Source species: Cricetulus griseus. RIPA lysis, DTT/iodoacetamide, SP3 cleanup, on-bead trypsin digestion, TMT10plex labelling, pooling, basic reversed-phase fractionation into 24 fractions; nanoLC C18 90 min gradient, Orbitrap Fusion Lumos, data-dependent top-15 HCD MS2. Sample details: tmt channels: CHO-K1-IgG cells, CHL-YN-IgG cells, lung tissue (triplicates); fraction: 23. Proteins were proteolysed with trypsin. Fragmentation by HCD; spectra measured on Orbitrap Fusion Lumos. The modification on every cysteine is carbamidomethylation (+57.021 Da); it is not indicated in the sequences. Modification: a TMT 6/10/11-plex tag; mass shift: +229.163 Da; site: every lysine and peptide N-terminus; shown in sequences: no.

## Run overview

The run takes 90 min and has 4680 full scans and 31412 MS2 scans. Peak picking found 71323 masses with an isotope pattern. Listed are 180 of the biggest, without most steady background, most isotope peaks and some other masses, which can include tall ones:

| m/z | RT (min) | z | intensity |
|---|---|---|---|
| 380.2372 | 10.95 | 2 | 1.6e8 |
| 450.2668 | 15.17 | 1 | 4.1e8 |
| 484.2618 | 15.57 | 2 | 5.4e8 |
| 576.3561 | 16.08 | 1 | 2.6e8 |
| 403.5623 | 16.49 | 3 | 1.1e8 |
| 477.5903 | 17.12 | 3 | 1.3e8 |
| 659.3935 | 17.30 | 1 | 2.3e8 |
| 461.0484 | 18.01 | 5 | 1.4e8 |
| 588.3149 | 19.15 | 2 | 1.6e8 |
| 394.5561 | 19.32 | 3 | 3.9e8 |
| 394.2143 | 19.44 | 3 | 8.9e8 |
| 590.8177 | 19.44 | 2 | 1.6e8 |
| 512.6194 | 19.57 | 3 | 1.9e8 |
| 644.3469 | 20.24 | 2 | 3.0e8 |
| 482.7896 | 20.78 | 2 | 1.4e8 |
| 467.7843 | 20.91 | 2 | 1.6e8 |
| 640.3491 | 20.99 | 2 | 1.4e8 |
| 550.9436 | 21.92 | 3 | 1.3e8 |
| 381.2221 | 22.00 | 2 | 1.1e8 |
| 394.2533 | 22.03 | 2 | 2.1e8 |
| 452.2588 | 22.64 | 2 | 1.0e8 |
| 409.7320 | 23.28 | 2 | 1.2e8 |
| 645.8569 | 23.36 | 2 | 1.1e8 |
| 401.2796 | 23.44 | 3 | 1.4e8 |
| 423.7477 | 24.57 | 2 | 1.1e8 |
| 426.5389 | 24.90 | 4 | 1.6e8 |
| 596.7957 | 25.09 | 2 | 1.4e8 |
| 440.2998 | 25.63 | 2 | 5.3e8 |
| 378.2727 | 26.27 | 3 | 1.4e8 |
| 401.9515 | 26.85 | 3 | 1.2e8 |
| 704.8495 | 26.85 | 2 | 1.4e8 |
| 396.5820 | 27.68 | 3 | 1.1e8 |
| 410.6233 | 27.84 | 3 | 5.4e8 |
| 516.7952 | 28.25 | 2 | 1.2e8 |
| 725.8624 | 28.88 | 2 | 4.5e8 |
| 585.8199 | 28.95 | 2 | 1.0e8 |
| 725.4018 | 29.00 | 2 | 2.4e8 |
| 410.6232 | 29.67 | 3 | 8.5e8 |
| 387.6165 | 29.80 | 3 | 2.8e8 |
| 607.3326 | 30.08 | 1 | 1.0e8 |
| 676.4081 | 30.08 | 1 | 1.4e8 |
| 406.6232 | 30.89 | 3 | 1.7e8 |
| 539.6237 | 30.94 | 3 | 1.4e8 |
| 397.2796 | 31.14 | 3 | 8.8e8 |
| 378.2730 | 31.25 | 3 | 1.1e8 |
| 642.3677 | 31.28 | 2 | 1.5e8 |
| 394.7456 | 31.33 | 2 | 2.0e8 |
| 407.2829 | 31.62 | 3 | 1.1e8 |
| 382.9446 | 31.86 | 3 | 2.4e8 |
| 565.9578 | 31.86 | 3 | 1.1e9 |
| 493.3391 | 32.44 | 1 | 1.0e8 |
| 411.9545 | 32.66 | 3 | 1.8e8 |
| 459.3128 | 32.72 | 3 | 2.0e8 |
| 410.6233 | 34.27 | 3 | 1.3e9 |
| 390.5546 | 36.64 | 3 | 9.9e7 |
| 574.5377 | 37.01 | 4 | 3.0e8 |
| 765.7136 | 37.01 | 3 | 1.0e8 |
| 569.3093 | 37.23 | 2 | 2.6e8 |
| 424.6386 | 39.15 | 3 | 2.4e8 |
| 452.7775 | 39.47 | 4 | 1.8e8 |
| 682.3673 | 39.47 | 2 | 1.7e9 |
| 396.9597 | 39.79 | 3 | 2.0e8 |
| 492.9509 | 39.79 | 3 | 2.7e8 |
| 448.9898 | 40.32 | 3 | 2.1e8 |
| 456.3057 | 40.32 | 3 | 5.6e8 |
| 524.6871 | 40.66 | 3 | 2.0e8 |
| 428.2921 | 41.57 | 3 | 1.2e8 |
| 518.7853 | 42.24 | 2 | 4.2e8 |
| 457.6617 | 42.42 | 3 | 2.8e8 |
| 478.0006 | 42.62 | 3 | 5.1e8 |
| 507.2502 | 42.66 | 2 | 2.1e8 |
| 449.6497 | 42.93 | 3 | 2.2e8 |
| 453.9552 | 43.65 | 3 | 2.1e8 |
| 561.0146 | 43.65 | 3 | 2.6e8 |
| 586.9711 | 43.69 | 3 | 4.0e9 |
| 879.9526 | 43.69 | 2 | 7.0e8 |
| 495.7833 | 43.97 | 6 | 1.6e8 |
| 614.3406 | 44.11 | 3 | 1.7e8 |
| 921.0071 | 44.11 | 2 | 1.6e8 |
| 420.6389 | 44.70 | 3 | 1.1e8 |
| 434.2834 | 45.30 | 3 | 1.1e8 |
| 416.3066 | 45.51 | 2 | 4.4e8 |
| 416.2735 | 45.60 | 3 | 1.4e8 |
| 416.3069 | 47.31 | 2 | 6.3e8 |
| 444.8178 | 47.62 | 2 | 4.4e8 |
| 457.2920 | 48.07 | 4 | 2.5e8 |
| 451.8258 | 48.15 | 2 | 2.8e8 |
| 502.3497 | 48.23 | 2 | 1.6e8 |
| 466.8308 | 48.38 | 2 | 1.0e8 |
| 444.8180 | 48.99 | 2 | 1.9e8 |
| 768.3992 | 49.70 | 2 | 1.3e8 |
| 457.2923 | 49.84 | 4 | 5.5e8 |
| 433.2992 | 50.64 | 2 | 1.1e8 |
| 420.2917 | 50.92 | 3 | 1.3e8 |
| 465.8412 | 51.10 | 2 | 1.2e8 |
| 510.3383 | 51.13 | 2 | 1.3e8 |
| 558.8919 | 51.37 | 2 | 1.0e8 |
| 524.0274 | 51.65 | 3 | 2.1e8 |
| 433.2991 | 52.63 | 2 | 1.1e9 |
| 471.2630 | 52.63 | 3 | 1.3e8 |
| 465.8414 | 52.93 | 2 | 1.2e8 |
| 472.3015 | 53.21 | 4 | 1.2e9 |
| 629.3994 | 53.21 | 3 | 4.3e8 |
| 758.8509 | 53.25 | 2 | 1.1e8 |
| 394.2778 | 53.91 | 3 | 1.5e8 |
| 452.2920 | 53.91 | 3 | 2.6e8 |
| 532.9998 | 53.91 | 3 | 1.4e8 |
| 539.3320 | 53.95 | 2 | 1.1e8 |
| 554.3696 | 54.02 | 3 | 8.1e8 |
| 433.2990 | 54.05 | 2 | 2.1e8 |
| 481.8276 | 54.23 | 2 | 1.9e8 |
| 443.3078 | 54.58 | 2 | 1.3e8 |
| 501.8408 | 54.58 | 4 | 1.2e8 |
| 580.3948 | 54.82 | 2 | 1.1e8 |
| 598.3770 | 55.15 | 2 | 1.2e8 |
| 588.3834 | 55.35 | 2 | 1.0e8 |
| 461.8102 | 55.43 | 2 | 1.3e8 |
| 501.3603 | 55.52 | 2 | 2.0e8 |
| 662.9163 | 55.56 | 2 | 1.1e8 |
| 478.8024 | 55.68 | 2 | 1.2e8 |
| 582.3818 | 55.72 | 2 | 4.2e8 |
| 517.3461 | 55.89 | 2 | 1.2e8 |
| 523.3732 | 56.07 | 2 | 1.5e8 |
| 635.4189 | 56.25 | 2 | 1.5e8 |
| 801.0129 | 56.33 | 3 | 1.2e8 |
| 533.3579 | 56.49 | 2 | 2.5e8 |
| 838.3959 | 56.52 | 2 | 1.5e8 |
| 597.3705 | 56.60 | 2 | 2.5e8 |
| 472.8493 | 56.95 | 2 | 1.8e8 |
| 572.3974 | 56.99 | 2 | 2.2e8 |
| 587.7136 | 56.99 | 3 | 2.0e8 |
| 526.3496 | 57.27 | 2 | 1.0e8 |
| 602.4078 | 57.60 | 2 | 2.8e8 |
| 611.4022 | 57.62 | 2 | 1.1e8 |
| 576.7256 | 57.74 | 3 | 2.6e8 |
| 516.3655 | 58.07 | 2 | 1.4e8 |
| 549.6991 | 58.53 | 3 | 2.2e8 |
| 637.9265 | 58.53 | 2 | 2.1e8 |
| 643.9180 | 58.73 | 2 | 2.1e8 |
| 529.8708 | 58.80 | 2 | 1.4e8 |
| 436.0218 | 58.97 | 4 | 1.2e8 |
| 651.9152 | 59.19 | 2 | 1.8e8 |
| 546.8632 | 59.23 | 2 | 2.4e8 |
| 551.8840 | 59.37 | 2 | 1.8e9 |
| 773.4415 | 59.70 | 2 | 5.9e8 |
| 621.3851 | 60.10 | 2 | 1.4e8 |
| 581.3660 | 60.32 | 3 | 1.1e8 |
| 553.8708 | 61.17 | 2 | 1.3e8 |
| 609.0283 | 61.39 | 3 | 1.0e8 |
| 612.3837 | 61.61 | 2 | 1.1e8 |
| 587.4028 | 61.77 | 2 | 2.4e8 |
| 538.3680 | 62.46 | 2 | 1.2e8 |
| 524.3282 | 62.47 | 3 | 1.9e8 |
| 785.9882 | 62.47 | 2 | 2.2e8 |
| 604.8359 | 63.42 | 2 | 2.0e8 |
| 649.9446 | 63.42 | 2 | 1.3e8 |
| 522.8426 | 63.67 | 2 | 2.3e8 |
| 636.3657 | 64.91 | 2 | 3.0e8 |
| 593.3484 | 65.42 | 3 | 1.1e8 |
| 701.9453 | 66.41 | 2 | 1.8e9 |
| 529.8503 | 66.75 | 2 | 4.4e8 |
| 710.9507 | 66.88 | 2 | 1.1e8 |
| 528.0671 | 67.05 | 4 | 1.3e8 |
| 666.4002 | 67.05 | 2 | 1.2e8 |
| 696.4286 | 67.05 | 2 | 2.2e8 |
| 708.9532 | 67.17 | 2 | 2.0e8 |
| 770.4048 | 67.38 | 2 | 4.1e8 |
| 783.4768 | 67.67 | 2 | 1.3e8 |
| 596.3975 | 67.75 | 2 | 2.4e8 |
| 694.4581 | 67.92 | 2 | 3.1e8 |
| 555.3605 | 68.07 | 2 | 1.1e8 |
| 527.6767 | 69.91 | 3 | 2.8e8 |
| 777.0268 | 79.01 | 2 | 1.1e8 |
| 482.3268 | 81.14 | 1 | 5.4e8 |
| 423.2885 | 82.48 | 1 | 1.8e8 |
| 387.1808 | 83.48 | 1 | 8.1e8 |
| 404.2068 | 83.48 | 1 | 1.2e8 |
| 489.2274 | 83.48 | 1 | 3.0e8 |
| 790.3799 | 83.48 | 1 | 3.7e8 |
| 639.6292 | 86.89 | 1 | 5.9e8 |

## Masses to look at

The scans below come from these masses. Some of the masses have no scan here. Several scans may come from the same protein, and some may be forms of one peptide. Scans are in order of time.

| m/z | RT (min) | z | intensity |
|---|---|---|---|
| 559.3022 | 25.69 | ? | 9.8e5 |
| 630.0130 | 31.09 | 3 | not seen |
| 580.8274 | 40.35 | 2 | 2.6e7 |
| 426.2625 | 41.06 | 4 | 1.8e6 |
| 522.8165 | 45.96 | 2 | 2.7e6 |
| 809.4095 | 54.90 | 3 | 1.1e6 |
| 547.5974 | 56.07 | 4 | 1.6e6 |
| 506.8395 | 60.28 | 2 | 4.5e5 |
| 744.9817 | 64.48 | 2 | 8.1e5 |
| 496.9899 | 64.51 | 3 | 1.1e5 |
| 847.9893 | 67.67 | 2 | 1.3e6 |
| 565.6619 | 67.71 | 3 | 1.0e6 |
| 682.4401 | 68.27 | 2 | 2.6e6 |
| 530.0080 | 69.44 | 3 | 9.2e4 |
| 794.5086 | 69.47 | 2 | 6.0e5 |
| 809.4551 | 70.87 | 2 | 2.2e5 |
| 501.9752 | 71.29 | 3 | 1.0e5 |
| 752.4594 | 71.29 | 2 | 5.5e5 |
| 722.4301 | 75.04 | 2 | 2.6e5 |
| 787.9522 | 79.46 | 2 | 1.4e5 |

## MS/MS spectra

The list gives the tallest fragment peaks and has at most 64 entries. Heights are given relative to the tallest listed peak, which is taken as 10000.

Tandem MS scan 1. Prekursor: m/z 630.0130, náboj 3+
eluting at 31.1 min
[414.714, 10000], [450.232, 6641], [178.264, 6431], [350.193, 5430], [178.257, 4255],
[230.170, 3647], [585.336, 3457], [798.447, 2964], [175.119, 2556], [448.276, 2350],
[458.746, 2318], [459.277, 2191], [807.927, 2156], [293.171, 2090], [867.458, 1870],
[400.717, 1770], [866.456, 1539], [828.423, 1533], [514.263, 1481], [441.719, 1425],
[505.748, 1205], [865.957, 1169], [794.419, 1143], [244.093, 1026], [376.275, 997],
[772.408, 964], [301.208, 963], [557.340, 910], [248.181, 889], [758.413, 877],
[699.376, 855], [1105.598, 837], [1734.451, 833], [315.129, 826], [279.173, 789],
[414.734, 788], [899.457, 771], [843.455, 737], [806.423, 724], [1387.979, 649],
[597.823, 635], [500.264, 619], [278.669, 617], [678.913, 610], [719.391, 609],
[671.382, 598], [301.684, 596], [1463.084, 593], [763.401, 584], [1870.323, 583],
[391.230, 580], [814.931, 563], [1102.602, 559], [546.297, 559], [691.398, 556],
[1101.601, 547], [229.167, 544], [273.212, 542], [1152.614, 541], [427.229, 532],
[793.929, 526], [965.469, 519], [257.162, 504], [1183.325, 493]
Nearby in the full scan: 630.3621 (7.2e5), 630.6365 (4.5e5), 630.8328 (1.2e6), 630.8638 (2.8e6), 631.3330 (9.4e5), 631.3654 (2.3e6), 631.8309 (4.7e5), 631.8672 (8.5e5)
Match: AASPYSQRPASPTAVR [very high]
Source protein: Plakophilin-4 isoform X1 (Pkp4, A0A9J7G4J5)
Fragment matches: {"175.119": "y1", "230.170": "intact tag", "257.162": "y2-NH3", "273.212": "a1", "301.208": "b1", "459.277": "b3", "691.398": "a5", "719.391": "b5", "763.401": "b13-H2O^2", "772.408": "b13^2", "794.419": "y15^2", "798.447": "y8", "806.423": "b6", "807.927": "b14^2", "1152.614": "y11-NH3"}

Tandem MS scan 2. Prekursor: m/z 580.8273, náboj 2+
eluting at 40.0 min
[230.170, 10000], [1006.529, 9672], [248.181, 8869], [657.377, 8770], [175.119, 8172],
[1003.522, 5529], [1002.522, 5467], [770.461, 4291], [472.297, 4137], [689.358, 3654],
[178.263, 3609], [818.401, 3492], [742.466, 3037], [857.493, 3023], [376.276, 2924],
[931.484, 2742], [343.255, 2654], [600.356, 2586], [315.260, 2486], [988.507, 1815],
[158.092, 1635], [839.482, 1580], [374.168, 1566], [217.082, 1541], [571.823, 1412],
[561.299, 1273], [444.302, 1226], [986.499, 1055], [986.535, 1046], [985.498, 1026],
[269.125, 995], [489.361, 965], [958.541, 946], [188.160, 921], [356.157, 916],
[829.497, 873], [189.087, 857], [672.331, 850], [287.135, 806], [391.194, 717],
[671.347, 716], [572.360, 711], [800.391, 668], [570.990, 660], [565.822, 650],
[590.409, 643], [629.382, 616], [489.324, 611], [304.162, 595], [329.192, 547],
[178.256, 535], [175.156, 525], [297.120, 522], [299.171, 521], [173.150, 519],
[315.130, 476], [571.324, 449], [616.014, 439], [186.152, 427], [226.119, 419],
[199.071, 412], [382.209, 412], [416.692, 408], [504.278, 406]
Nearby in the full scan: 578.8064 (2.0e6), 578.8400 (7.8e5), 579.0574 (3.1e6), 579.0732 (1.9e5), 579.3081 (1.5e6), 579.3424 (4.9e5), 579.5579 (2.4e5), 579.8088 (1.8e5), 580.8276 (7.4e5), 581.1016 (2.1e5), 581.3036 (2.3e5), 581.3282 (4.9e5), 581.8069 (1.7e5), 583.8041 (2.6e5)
Match: LEQGLSER [very high]
Source protein: E3 ubiquitin-protein ligase LRSAM1 (Lrsam1, A0A9J7G864)
Fragment matches: {"158.092": "y1-NH3", "175.119": "y1", "189.087": "internal-SE-CO", "199.071": "internal-SE-H2O", "217.082": "internal-SE", "230.170": "intact tag", "287.135": "y2-NH3", "297.120": "internal-EQG-H2O", "299.171": "internal-QGL", "304.162": "y2", "315.130": "internal-EQG", "315.260": "a1", "343.255": "b1", "374.168": "y3-NH3", "391.194": "y3", "444.302": "a2", "472.297": "b2", "504.278": "y4", "561.299": "y5", "571.823": "parent-H2O^2", "572.360": "a3", "600.356": "b3", "629.382": "a4", "657.377": "b4", "671.347": "y6-H2O", "672.331": "y6-NH3", "689.358": "y6", "742.466": "a5", "770.461": "b5", "800.391": "y7-H2O", "818.401": "y7", "829.497": "a6", "839.482": "b6-H2O", "857.493": "b6", "958.541": "a7", "986.535": "b7"}

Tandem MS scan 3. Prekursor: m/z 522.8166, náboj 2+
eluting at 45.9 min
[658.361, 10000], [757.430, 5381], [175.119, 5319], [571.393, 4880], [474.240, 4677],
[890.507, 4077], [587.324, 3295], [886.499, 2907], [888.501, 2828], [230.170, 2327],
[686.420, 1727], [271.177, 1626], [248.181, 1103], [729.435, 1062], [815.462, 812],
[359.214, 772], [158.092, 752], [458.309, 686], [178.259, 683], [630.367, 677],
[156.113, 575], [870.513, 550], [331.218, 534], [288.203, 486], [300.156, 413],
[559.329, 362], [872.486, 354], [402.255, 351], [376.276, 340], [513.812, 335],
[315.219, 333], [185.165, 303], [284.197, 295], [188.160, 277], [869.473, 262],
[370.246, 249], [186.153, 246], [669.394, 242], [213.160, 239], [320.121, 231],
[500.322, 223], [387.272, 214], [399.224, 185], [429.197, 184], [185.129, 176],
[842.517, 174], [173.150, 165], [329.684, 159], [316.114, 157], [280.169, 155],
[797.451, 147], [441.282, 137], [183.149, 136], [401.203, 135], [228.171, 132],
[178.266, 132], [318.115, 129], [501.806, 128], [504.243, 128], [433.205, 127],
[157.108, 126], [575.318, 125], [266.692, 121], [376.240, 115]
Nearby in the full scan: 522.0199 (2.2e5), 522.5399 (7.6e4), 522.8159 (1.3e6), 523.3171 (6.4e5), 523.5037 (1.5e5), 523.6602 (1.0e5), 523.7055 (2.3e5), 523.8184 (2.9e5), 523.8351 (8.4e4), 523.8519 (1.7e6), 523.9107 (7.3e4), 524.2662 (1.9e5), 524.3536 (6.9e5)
Match: EDIAVIR [very high]
Source protein: General transcription and DNA repair factor IIH helicase subunit XPD (ERCC2, Q60452)
Fragment matches: {"157.108": "y1-H2O", "158.092": "y1-NH3", "175.119": "y1", "185.129": "internal-IA", "185.165": "internal-VI-CO", "213.160": "internal-VI", "230.170": "intact tag", "271.177": "y2-NH3", "284.197": "internal-IAV", "288.203": "y2", "300.156": "internal-DIA", "331.218": "a1", "359.214": "b1", "370.246": "y3-NH3", "387.272": "y3", "399.224": "internal-DIAV", "441.282": "y4-NH3", "458.309": "y4", "474.240": "b2", "513.812": "parent-H2O^2", "559.329": "a3", "571.393": "y5", "587.324": "b3", "630.367": "a4", "658.361": "b4", "669.394": "y6-NH3", "686.420": "y6", "729.435": "a5", "757.430": "b5", "842.517": "a6", "870.513": "b6"}

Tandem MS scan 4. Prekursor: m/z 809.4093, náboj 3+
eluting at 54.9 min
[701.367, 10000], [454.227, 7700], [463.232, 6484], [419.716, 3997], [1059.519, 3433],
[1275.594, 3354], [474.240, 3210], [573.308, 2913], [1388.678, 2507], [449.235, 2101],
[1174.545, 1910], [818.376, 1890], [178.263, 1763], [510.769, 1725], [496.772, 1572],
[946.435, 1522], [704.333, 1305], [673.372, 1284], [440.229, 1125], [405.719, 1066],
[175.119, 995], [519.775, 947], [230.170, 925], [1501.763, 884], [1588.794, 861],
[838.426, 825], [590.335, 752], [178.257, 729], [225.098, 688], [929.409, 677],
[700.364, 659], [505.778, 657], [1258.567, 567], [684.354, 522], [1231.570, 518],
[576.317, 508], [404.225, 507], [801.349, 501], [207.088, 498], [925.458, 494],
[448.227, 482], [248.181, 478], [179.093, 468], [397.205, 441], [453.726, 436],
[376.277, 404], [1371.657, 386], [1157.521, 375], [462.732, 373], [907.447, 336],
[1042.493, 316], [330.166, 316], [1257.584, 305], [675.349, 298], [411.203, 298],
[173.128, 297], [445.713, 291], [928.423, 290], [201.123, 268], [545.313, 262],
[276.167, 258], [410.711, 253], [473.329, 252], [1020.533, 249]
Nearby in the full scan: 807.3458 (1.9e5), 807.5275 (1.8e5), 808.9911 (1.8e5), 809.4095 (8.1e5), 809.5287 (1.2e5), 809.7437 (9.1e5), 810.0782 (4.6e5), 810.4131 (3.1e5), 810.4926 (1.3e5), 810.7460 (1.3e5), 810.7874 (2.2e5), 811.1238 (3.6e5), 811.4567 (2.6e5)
Match: EDVQHSIITDLQNGNEQTR [very high]
Source protein: DNA polymerase (Pold1, A0A8C2LHP4)
Fragment matches: {"173.128": "internal-SI-CO", "175.119": "y1", "201.123": "internal-SI", "207.088": "internal-HS-H2O", "225.098": "internal-HS", "230.170": "intact tag", "276.167": "y2", "330.166": "internal-ITD", "404.225": "y3", "410.711": "b5-H2O^2", "411.203": "b5-NH3^2", "419.716": "b5^2", "454.227": "b6-H2O^2", "463.232": "b6^2", "474.240": "b2", "510.769": "b7-H2O^2", "519.775": "b7^2", "545.313": "a3", "573.308": "b3", "576.317": "b8^2", "673.372": "a4", "675.349": "b10-H2O^2", "684.354": "b10^2", "701.367": "b4", "704.333": "y6", "801.349": "y7-NH3", "818.376": "y7", "838.426": "b5", "907.447": "b6-H2O", "925.458": "b6", "928.423": "y8-H2O", "929.409": "y8-NH3", "946.435": "y8", "1020.533": "b7-H2O", "1042.493": "y9-NH3", "1059.519": "y9", "1157.521": "y10-NH3", "1174.545": "y10", "1257.584": "y11-H2O", "1258.567": "y11-NH3", "1275.594": "y11", "1371.657": "y12-NH3", "1388.678": "y12", "1501.763": "y13", "1588.794": "y14"}

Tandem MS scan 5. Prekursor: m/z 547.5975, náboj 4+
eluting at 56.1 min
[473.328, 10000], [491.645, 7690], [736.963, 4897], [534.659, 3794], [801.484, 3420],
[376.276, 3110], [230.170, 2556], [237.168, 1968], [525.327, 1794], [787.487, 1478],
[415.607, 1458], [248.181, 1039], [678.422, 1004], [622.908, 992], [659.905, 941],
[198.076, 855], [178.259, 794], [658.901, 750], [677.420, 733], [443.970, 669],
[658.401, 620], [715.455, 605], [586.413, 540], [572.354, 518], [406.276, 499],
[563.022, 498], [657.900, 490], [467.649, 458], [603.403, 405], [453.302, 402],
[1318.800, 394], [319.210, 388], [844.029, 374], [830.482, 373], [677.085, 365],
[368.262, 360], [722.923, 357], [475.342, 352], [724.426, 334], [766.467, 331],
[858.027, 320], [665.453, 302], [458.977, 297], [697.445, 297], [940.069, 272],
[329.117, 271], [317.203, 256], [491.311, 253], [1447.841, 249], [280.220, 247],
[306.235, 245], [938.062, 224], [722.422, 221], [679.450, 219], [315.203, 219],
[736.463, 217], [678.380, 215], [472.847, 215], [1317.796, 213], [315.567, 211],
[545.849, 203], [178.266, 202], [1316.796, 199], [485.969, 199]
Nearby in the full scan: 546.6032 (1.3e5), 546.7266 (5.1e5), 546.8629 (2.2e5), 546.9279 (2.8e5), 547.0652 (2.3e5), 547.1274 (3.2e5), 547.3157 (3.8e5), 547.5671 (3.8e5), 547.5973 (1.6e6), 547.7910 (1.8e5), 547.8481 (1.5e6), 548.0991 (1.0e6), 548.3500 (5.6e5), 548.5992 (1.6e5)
Match: KKWNLDELPK [very high]
Source protein: Probable ATP-dependent RNA helicase DDX5 (Ddx5, G3HCT4)
Fragment matches: {"230.170": "intact tag", "237.168": "y2^2", "315.567": "b2^3", "376.276": "y1", "415.607": "b4^3", "453.302": "b5^3", "472.847": "b2^2", "473.328": "y2", "491.645": "b6^3", "534.659": "b7^3", "572.354": "b8^3", "586.413": "y3", "622.908": "b4^2", "679.450": "b5^2", "697.445": "y4-H2O", "715.455": "y4", "736.963": "b6^2", "801.484": "b7^2", "830.482": "y5", "858.027": "b8^2"}

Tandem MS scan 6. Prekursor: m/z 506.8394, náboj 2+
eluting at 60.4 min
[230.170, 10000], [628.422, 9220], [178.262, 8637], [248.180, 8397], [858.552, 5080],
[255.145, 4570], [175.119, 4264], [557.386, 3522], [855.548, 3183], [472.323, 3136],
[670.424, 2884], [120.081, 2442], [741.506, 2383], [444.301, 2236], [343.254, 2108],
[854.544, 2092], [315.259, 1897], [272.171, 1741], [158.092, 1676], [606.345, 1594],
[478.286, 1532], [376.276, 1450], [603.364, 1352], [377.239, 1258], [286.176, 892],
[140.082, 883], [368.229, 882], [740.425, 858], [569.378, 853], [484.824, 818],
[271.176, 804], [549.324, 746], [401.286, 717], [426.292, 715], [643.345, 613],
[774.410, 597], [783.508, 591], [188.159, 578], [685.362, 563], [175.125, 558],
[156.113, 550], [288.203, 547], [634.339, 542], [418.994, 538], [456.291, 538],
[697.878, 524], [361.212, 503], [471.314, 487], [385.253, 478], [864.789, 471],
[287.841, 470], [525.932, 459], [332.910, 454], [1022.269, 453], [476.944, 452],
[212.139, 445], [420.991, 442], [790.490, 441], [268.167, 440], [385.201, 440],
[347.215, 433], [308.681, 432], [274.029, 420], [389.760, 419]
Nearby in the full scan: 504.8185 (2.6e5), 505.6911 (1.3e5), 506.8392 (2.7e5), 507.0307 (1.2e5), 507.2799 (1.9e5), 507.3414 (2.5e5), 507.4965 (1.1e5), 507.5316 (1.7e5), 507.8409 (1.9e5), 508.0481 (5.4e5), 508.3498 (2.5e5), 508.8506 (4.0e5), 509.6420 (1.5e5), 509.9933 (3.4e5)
Match: ITLALPR [high]
Source protein: DNA polymerase (Pold1, A0A8C2LHP4)
Fragment matches: {"158.092": "y1-NH3", "175.119": "y1", "230.170": "intact tag", "255.145": "y2-NH3", "268.167": "internal-TLA-H2O", "272.171": "y2", "286.176": "internal-TLA", "315.259": "a1", "343.254": "b1", "368.229": "y3-NH3", "385.253": "y3", "426.292": "b2-H2O", "444.301": "b2", "456.291": "y4", "557.386": "b3", "569.378": "y5", "628.422": "b4", "670.424": "y6", "741.506": "b5"}

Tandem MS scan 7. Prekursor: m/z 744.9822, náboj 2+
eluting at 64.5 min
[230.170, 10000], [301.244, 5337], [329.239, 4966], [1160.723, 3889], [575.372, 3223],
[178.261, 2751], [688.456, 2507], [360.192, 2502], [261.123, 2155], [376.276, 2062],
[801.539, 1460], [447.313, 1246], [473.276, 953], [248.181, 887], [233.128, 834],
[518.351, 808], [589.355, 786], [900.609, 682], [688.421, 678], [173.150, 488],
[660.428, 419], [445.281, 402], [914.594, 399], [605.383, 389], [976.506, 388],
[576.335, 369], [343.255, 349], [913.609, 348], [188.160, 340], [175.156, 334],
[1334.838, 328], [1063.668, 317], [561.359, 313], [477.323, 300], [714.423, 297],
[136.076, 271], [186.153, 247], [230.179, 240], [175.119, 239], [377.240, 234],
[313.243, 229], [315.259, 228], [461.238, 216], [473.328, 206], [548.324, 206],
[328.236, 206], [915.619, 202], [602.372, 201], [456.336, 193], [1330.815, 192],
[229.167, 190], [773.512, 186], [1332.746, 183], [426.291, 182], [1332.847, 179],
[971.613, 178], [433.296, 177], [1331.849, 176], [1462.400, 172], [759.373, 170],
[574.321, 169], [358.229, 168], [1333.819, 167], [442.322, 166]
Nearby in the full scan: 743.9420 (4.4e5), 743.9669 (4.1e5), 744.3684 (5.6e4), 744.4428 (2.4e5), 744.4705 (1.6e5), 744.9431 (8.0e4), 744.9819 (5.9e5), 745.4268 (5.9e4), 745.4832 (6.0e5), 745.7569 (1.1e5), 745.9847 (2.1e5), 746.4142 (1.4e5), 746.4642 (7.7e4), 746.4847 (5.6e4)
Match: VPYVIIGAAK [very high]
Source protein: DNA polymerase (Pold1, A0A8C2LHP4)
Fragment matches: {"136.076": "immonium Y", "230.170": "intact tag", "233.128": "internal-PY-CO", "261.123": "internal-PY", "301.244": "a1", "329.239": "b1", "360.192": "internal-PYV", "376.276": "y1", "426.291": "b2", "447.313": "y2", "473.276": "internal-PYVI", "518.351": "y3", "561.359": "a3", "575.372": "y4", "589.355": "b3", "660.428": "a4", "688.421": "b4", "688.456": "y5", "801.539": "y6", "900.609": "y7", "914.594": "b6", "971.613": "b7", "1063.668": "y8", "1160.723": "y9"}

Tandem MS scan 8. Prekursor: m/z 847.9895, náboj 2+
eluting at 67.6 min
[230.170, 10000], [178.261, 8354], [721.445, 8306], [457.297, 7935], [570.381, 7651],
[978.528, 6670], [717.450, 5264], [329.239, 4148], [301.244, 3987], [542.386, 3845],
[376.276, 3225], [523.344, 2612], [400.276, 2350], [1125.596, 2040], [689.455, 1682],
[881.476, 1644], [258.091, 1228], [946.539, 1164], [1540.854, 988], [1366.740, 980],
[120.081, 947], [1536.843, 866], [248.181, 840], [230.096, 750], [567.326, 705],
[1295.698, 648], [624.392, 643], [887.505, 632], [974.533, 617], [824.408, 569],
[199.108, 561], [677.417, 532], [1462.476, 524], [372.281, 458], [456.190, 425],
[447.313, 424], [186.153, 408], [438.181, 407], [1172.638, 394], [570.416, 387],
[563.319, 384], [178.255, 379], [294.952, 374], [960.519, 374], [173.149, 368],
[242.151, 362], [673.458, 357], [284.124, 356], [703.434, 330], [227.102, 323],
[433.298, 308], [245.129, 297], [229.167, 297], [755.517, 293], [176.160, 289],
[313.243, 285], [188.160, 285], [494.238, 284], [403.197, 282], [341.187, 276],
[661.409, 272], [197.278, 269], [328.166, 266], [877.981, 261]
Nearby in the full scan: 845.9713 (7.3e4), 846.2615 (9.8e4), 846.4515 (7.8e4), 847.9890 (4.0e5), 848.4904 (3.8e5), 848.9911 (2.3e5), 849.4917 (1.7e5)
Match: VAGIFPCPTFK [very high]
Source protein: Transcription factor RelB (I79_012642, G3HPD2)
Fragment matches: {"120.081": "immonium F", "199.108": "internal-PT", "230.096": "internal-PC-CO", "230.170": "intact tag", "242.151": "internal-AGI", "245.129": "internal-FP", "258.091": "internal-PC", "301.244": "a1", "329.239": "b1", "372.281": "a2", "376.276": "y1", "400.276": "b2", "456.190": "internal-PCPT", "457.297": "b3", "523.344": "y2", "542.386": "a4", "570.381": "b4", "624.392": "y3", "689.455": "a5", "703.434": "y4-H2O", "717.450": "b5", "721.445": "y4", "881.476": "y5", "946.539": "a7", "960.519": "y6-H2O", "974.533": "b7", "978.528": "y6", "1125.596": "y7", "1172.638": "b9", "1295.698": "y9", "1366.740": "y10"}

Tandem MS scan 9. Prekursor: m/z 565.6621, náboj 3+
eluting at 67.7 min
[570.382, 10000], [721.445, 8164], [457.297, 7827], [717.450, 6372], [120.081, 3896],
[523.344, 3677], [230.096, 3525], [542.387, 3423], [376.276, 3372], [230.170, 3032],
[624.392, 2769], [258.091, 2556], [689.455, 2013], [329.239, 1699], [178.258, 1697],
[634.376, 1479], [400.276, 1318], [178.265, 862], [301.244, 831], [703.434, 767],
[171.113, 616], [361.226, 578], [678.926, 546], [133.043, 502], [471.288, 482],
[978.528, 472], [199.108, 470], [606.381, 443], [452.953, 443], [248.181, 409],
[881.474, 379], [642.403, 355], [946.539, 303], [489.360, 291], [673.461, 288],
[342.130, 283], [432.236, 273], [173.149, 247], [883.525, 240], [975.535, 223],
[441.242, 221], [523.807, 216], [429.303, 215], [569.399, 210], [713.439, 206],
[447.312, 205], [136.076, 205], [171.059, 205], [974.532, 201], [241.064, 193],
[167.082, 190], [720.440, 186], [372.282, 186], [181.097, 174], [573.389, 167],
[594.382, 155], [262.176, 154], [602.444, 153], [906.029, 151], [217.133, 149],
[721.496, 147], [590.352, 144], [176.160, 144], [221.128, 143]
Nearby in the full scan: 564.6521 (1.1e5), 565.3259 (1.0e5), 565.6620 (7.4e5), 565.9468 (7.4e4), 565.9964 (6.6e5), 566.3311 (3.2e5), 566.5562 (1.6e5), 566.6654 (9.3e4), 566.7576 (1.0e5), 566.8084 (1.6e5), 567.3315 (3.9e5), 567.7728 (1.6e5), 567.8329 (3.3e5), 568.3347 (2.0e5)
The same neutral mass as scan 8, at another charge and at about the same time. The peaks in common include scan 8's b5, b7, y1, y2, y3, y4, y5 and y6.
Match: VAGIFPCPTFK [very high]
Source protein: Transcription factor RelB (I79_012642, G3HPD2)
Fragment matches: {"120.081": "immonium F", "133.043": "immonium C(cam)", "171.113": "internal-GI", "181.097": "internal-PT-H2O", "199.108": "internal-PT", "230.096": "internal-PC-CO", "230.170": "intact tag", "258.091": "internal-PC", "262.176": "y2^2", "301.244": "a1", "329.239": "b1", "361.226": "y4^2", "372.282": "a2", "376.276": "y1", "400.276": "b2", "429.303": "a3", "432.236": "y5-H2O^2", "441.242": "y5^2", "457.297": "b3", "523.344": "y2", "542.387": "a4", "570.382": "b4", "606.381": "y3-H2O", "624.392": "y3", "689.455": "a5", "703.434": "y4-H2O", "717.450": "b5", "721.445": "y4", "881.474": "y5", "946.539": "a7", "974.532": "b7", "975.535": "b7 isotope", "978.528": "y6"}

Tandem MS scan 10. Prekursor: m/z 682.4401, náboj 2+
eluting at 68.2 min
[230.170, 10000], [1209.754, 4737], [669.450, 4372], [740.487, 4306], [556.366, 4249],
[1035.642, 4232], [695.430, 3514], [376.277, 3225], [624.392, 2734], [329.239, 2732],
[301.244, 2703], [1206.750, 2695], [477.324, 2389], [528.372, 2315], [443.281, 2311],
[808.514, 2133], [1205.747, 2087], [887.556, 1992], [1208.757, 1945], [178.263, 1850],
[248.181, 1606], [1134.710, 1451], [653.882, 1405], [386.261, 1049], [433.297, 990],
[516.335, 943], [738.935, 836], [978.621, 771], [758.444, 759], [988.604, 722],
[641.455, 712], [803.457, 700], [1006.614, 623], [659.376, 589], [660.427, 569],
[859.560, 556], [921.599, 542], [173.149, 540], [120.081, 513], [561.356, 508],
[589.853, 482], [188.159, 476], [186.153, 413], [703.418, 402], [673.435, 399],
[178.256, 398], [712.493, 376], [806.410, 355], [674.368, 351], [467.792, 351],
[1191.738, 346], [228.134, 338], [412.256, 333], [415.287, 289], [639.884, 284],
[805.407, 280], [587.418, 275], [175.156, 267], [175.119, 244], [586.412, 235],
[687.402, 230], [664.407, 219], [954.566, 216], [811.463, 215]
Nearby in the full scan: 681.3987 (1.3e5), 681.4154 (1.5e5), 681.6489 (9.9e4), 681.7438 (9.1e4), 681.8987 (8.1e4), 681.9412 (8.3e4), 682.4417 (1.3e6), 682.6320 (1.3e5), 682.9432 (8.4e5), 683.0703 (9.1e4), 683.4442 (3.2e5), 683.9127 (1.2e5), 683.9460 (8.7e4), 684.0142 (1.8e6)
Match: VGGLLAFTK [very high]
Source protein: DNA polymerase (Pold1, A0A8C2LHP4)
Fragment matches: {"120.081": "immonium F", "228.134": "internal-GGL", "230.170": "intact tag", "301.244": "a1", "329.239": "b1", "376.277": "y1", "386.261": "b2", "415.287": "a3", "443.281": "b3", "477.324": "y2", "528.372": "a4", "556.366": "b4", "624.392": "y3", "641.455": "a5", "669.450": "b5", "673.435": "parent-H2O^2", "695.430": "y4", "712.493": "a6", "740.487": "b6", "808.514": "y5", "859.560": "a7", "887.556": "b7", "921.599": "y6", "978.621": "y7", "988.604": "b8", "1035.642": "y8"}

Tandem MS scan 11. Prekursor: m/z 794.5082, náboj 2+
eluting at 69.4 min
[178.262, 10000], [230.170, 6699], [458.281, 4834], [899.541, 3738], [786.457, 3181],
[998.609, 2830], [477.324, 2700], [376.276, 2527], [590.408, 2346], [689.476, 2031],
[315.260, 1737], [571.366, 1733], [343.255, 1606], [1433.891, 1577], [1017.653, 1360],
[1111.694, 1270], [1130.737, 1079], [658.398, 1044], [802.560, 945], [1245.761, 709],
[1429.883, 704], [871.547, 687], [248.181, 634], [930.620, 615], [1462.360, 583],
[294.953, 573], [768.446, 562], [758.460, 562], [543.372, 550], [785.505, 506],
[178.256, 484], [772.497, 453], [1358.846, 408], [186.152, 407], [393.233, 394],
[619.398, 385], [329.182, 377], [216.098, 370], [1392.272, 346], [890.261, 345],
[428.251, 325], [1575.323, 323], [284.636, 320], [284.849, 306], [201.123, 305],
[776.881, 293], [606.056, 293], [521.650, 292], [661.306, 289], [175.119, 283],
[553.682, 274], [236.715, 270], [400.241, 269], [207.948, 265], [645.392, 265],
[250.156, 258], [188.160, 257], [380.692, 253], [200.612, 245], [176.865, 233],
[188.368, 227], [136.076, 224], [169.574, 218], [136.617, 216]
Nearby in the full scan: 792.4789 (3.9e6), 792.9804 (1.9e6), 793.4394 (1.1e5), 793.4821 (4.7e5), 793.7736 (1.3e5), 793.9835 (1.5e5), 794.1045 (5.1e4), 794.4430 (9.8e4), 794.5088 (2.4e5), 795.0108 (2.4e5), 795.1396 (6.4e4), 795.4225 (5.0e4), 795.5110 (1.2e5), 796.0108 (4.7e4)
Match: IDISQLVITK [very high]
Source protein: DNA polymerase (Pold1, A0A8C2LHP4)
Fragment matches: {"201.123": "internal-IS", "216.098": "internal-SQ", "230.170": "intact tag", "315.260": "a1", "329.182": "internal-ISQ", "343.255": "b1", "376.276": "y1", "428.251": "internal-SQLV", "458.281": "b2", "477.324": "y2", "543.372": "a3", "571.366": "b3", "590.408": "y3", "658.398": "b4", "689.476": "y4", "758.460": "a5", "768.446": "b5-H2O", "785.505": "parent-H2O^2", "786.457": "b5", "802.560": "y5", "871.547": "a6", "899.541": "b6", "930.620": "y6", "998.609": "b7", "1017.653": "y7", "1111.694": "b8", "1130.737": "y8", "1245.761": "y9"}

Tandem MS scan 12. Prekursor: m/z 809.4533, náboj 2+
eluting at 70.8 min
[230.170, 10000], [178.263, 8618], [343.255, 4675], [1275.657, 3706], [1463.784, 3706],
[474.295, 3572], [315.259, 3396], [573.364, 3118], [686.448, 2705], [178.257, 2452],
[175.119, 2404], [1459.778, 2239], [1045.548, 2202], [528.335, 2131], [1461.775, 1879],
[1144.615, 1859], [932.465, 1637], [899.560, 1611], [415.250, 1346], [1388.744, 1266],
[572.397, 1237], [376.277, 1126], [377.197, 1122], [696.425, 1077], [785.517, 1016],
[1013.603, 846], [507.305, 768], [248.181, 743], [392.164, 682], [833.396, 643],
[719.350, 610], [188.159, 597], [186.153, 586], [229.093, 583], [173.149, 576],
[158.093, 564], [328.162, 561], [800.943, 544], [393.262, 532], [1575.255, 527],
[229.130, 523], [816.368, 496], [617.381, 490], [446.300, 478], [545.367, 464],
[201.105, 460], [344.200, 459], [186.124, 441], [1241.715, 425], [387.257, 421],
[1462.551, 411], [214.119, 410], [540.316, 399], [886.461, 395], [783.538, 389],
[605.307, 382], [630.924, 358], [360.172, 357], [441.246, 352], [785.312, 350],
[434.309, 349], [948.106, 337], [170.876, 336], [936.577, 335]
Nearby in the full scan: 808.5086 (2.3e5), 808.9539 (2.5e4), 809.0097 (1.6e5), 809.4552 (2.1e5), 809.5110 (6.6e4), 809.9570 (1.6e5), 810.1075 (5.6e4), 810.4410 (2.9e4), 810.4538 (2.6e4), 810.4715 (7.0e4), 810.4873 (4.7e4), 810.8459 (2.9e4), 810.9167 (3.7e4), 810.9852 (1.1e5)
Match: LMVLVNNVEMAR [very high]
Source protein: DNA polymerase (Pold1, A0A8C2LHP4)
Fragment matches: {"158.093": "y1-NH3", "175.119": "y1", "186.124": "internal-VN-CO", "214.119": "internal-VN", "229.093": "internal-NN", "229.130": "y2-NH3", "230.170": "intact tag", "315.259": "a1", "328.162": "internal-VNN", "343.255": "b1", "344.200": "internal-MVL", "377.197": "y3", "441.246": "internal-LVNN", "446.300": "a2", "474.295": "b2", "545.367": "a3", "573.364": "b3", "605.307": "y5", "686.448": "b4", "719.350": "y6", "785.517": "b5", "800.943": "parent-NH3^2", "816.368": "y7-NH3", "833.396": "y7", "899.560": "b6", "932.465": "y8", "1013.603": "b7", "1045.548": "y9", "1144.615": "y10", "1241.715": "b9", "1275.657": "y11"}

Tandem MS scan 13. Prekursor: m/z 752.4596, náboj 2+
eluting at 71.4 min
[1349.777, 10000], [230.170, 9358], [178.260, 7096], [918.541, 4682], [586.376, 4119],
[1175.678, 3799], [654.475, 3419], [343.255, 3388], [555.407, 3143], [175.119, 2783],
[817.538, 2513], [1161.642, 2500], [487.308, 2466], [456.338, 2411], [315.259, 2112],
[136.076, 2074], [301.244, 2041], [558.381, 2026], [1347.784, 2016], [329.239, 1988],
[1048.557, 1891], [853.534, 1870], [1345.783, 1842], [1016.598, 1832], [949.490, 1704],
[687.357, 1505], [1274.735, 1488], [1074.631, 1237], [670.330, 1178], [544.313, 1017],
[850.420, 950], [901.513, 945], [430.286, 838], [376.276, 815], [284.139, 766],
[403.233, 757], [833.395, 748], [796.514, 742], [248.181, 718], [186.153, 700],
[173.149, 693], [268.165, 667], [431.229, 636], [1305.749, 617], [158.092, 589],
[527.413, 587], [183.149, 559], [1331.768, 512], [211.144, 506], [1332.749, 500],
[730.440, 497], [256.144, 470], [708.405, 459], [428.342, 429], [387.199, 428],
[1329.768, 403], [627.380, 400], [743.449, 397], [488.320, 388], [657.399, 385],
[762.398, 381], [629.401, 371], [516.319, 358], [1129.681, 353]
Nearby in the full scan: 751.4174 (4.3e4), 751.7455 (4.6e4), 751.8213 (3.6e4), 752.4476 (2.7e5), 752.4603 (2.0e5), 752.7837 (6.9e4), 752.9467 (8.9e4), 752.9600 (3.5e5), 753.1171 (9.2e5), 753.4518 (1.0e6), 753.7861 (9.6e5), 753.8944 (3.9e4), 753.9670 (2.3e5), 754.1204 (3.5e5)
Match: VTGVPLGYLLSR [very high]
Source protein: DNA polymerase (Pold1, A0A8C2LHP4)
Fragment matches: {"136.076": "immonium Y", "158.092": "y1-NH3", "175.119": "y1", "230.170": "intact tag", "268.165": "internal-PLG", "301.244": "a1", "329.239": "b1", "430.286": "b2", "431.229": "internal-PLGY", "487.308": "b3", "488.320": "y4", "544.313": "internal-PLGYL", "558.381": "a4", "586.376": "b4", "657.399": "internal-PLGYLL", "708.405": "y6", "743.449": "parent-H2O^2", "796.514": "b6", "853.534": "b7", "901.513": "y8-NH3", "918.541": "y8", "1016.598": "b8", "1074.631": "y10", "1129.681": "b9", "1175.678": "y11"}
Likely also present: LLVVYPWTQR/2 at m/z 752.45, with b2 456.338, b3 555.407, b4 654.475, y5 687.357, b5 817.538, y6 850.420, y7 949.490, y8 1048.557, y9 1161.642

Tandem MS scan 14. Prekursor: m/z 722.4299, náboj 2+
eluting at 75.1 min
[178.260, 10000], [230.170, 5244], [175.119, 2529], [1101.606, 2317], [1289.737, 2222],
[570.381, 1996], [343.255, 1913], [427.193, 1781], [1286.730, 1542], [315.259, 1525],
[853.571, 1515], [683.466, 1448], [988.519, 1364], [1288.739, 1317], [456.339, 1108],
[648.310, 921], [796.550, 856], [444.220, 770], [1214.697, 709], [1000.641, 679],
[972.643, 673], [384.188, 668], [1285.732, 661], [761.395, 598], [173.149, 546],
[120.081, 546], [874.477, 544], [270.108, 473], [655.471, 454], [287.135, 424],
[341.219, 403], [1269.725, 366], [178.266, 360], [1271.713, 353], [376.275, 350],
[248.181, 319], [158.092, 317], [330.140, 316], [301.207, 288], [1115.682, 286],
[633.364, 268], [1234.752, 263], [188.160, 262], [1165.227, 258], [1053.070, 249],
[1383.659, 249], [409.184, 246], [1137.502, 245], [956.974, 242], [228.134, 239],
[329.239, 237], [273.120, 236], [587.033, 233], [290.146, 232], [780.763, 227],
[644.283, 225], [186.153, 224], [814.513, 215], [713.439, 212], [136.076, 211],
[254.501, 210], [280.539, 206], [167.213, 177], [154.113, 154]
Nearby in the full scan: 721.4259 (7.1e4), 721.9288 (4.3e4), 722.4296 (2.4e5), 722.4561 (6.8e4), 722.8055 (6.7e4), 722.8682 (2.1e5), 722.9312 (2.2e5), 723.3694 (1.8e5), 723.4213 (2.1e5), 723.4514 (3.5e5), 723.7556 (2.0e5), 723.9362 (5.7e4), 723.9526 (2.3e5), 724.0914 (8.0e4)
Match: IINLLGFPGDR [very high]
Source protein: Tetratricopeptide repeat domain 39C (Ttc39c, A0A8C2MXH9)
Fragment matches: {"120.081": "immonium F", "158.092": "y1-NH3", "175.119": "y1", "228.134": "internal-IN", "230.170": "intact tag", "270.108": "internal-PGD", "273.120": "y2-NH3", "290.146": "y2", "315.259": "a1", "330.140": "y3-NH3", "341.219": "internal-INL", "343.255": "b1", "427.193": "y4-NH3", "444.220": "y4", "456.339": "b2", "570.381": "b3", "648.310": "y6", "655.471": "a4", "683.466": "b4", "761.395": "y7", "796.550": "b5", "853.571": "b6", "874.477": "y8", "972.643": "a7", "988.519": "y9", "1000.641": "b7", "1101.606": "y10"}

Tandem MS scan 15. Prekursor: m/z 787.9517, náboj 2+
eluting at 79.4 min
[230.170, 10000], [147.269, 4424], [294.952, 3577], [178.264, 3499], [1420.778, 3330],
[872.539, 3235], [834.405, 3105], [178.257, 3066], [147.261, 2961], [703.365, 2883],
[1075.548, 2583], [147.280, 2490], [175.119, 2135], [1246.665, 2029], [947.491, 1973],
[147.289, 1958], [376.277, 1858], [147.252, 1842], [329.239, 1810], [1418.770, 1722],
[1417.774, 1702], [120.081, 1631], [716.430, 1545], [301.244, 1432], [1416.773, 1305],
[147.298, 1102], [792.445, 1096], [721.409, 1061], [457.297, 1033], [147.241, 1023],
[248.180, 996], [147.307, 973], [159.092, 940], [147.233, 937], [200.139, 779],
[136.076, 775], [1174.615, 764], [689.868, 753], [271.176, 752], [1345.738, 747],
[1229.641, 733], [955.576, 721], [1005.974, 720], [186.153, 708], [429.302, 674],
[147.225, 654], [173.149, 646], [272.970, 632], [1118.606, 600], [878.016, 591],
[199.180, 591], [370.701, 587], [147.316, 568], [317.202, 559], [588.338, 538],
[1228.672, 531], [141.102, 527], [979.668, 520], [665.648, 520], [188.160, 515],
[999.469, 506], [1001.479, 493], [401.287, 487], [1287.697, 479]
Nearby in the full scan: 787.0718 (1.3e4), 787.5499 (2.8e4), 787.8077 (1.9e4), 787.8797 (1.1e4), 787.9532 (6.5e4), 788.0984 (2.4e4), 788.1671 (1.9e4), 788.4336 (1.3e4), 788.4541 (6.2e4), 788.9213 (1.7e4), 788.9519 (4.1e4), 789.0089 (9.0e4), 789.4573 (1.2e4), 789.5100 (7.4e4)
Match: VQMDMLQVLLR [very high]
Source protein: DNA polymerase (Pold1, A0A8C2LHP4)
Fragment matches: {"175.119": "y1", "230.170": "intact tag", "271.176": "y2-NH3", "301.244": "a1", "329.239": "b1", "401.287": "y3", "429.302": "a2", "457.297": "b2", "588.338": "b3", "703.365": "b4", "834.405": "b5", "872.539": "y7", "947.491": "b6", "1075.548": "b7", "1118.606": "y9", "1174.615": "b8", "1229.641": "y10-NH3", "1246.665": "y10", "1287.697": "b9"}

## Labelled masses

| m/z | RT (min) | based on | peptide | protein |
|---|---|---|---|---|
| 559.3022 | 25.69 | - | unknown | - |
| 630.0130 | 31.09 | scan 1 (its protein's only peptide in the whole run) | AASPYSQRPASPTAVR | Pkp4 (rests on one peptide) |
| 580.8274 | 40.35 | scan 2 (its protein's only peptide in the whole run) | LEQGLSER | Lrsam1 (rests on one peptide) |
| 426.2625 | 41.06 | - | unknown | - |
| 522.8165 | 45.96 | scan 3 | EDIAVIR | ERCC2 |
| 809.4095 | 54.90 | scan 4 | EDVQHSIITDLQNGNEQTR | Pold1 |
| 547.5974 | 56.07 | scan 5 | KKWNLDELPK | Ddx5 |
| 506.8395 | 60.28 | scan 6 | ITLALPR | Pold1 |
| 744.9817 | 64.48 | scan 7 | VPYVIIGAAK | Pold1 |
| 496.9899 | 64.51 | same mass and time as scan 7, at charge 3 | VPYVIIGAAK | Pold1 |
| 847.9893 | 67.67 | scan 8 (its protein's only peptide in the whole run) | VAGIFPCPTFK | Transcription factor RelB (G3HPD2) (rests on one peptide) |
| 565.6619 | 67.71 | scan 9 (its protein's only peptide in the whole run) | VAGIFPCPTFK | Transcription factor RelB (G3HPD2) (rests on one peptide) |
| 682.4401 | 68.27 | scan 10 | VGGLLAFTK | Pold1 |
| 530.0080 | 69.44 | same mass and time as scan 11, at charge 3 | IDISQLVITK | Pold1 |
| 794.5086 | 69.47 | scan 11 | IDISQLVITK | Pold1 |
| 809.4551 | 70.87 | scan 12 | LMVLVNNVEMAR | Pold1 |
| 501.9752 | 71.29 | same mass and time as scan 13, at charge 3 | VTGVPLGYLLSR | Pold1 |
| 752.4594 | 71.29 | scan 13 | VTGVPLGYLLSR | Pold1 |
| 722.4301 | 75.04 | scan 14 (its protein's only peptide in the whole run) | IINLLGFPGDR | Ttc39c (rests on one peptide) |
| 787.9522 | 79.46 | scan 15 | VQMDMLQVLLR | Pold1 |

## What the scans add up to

- Scans 4, 6, 7, 10, 11, 12, 13 and 15: 8 peptides of DNA polymerase (Pold1, A0A8C2LHP4). These scans cover residues 208-214, 451-461, 483-501, 522-545, 872-881, 918-927 and 995-1003 of its 1103 residues.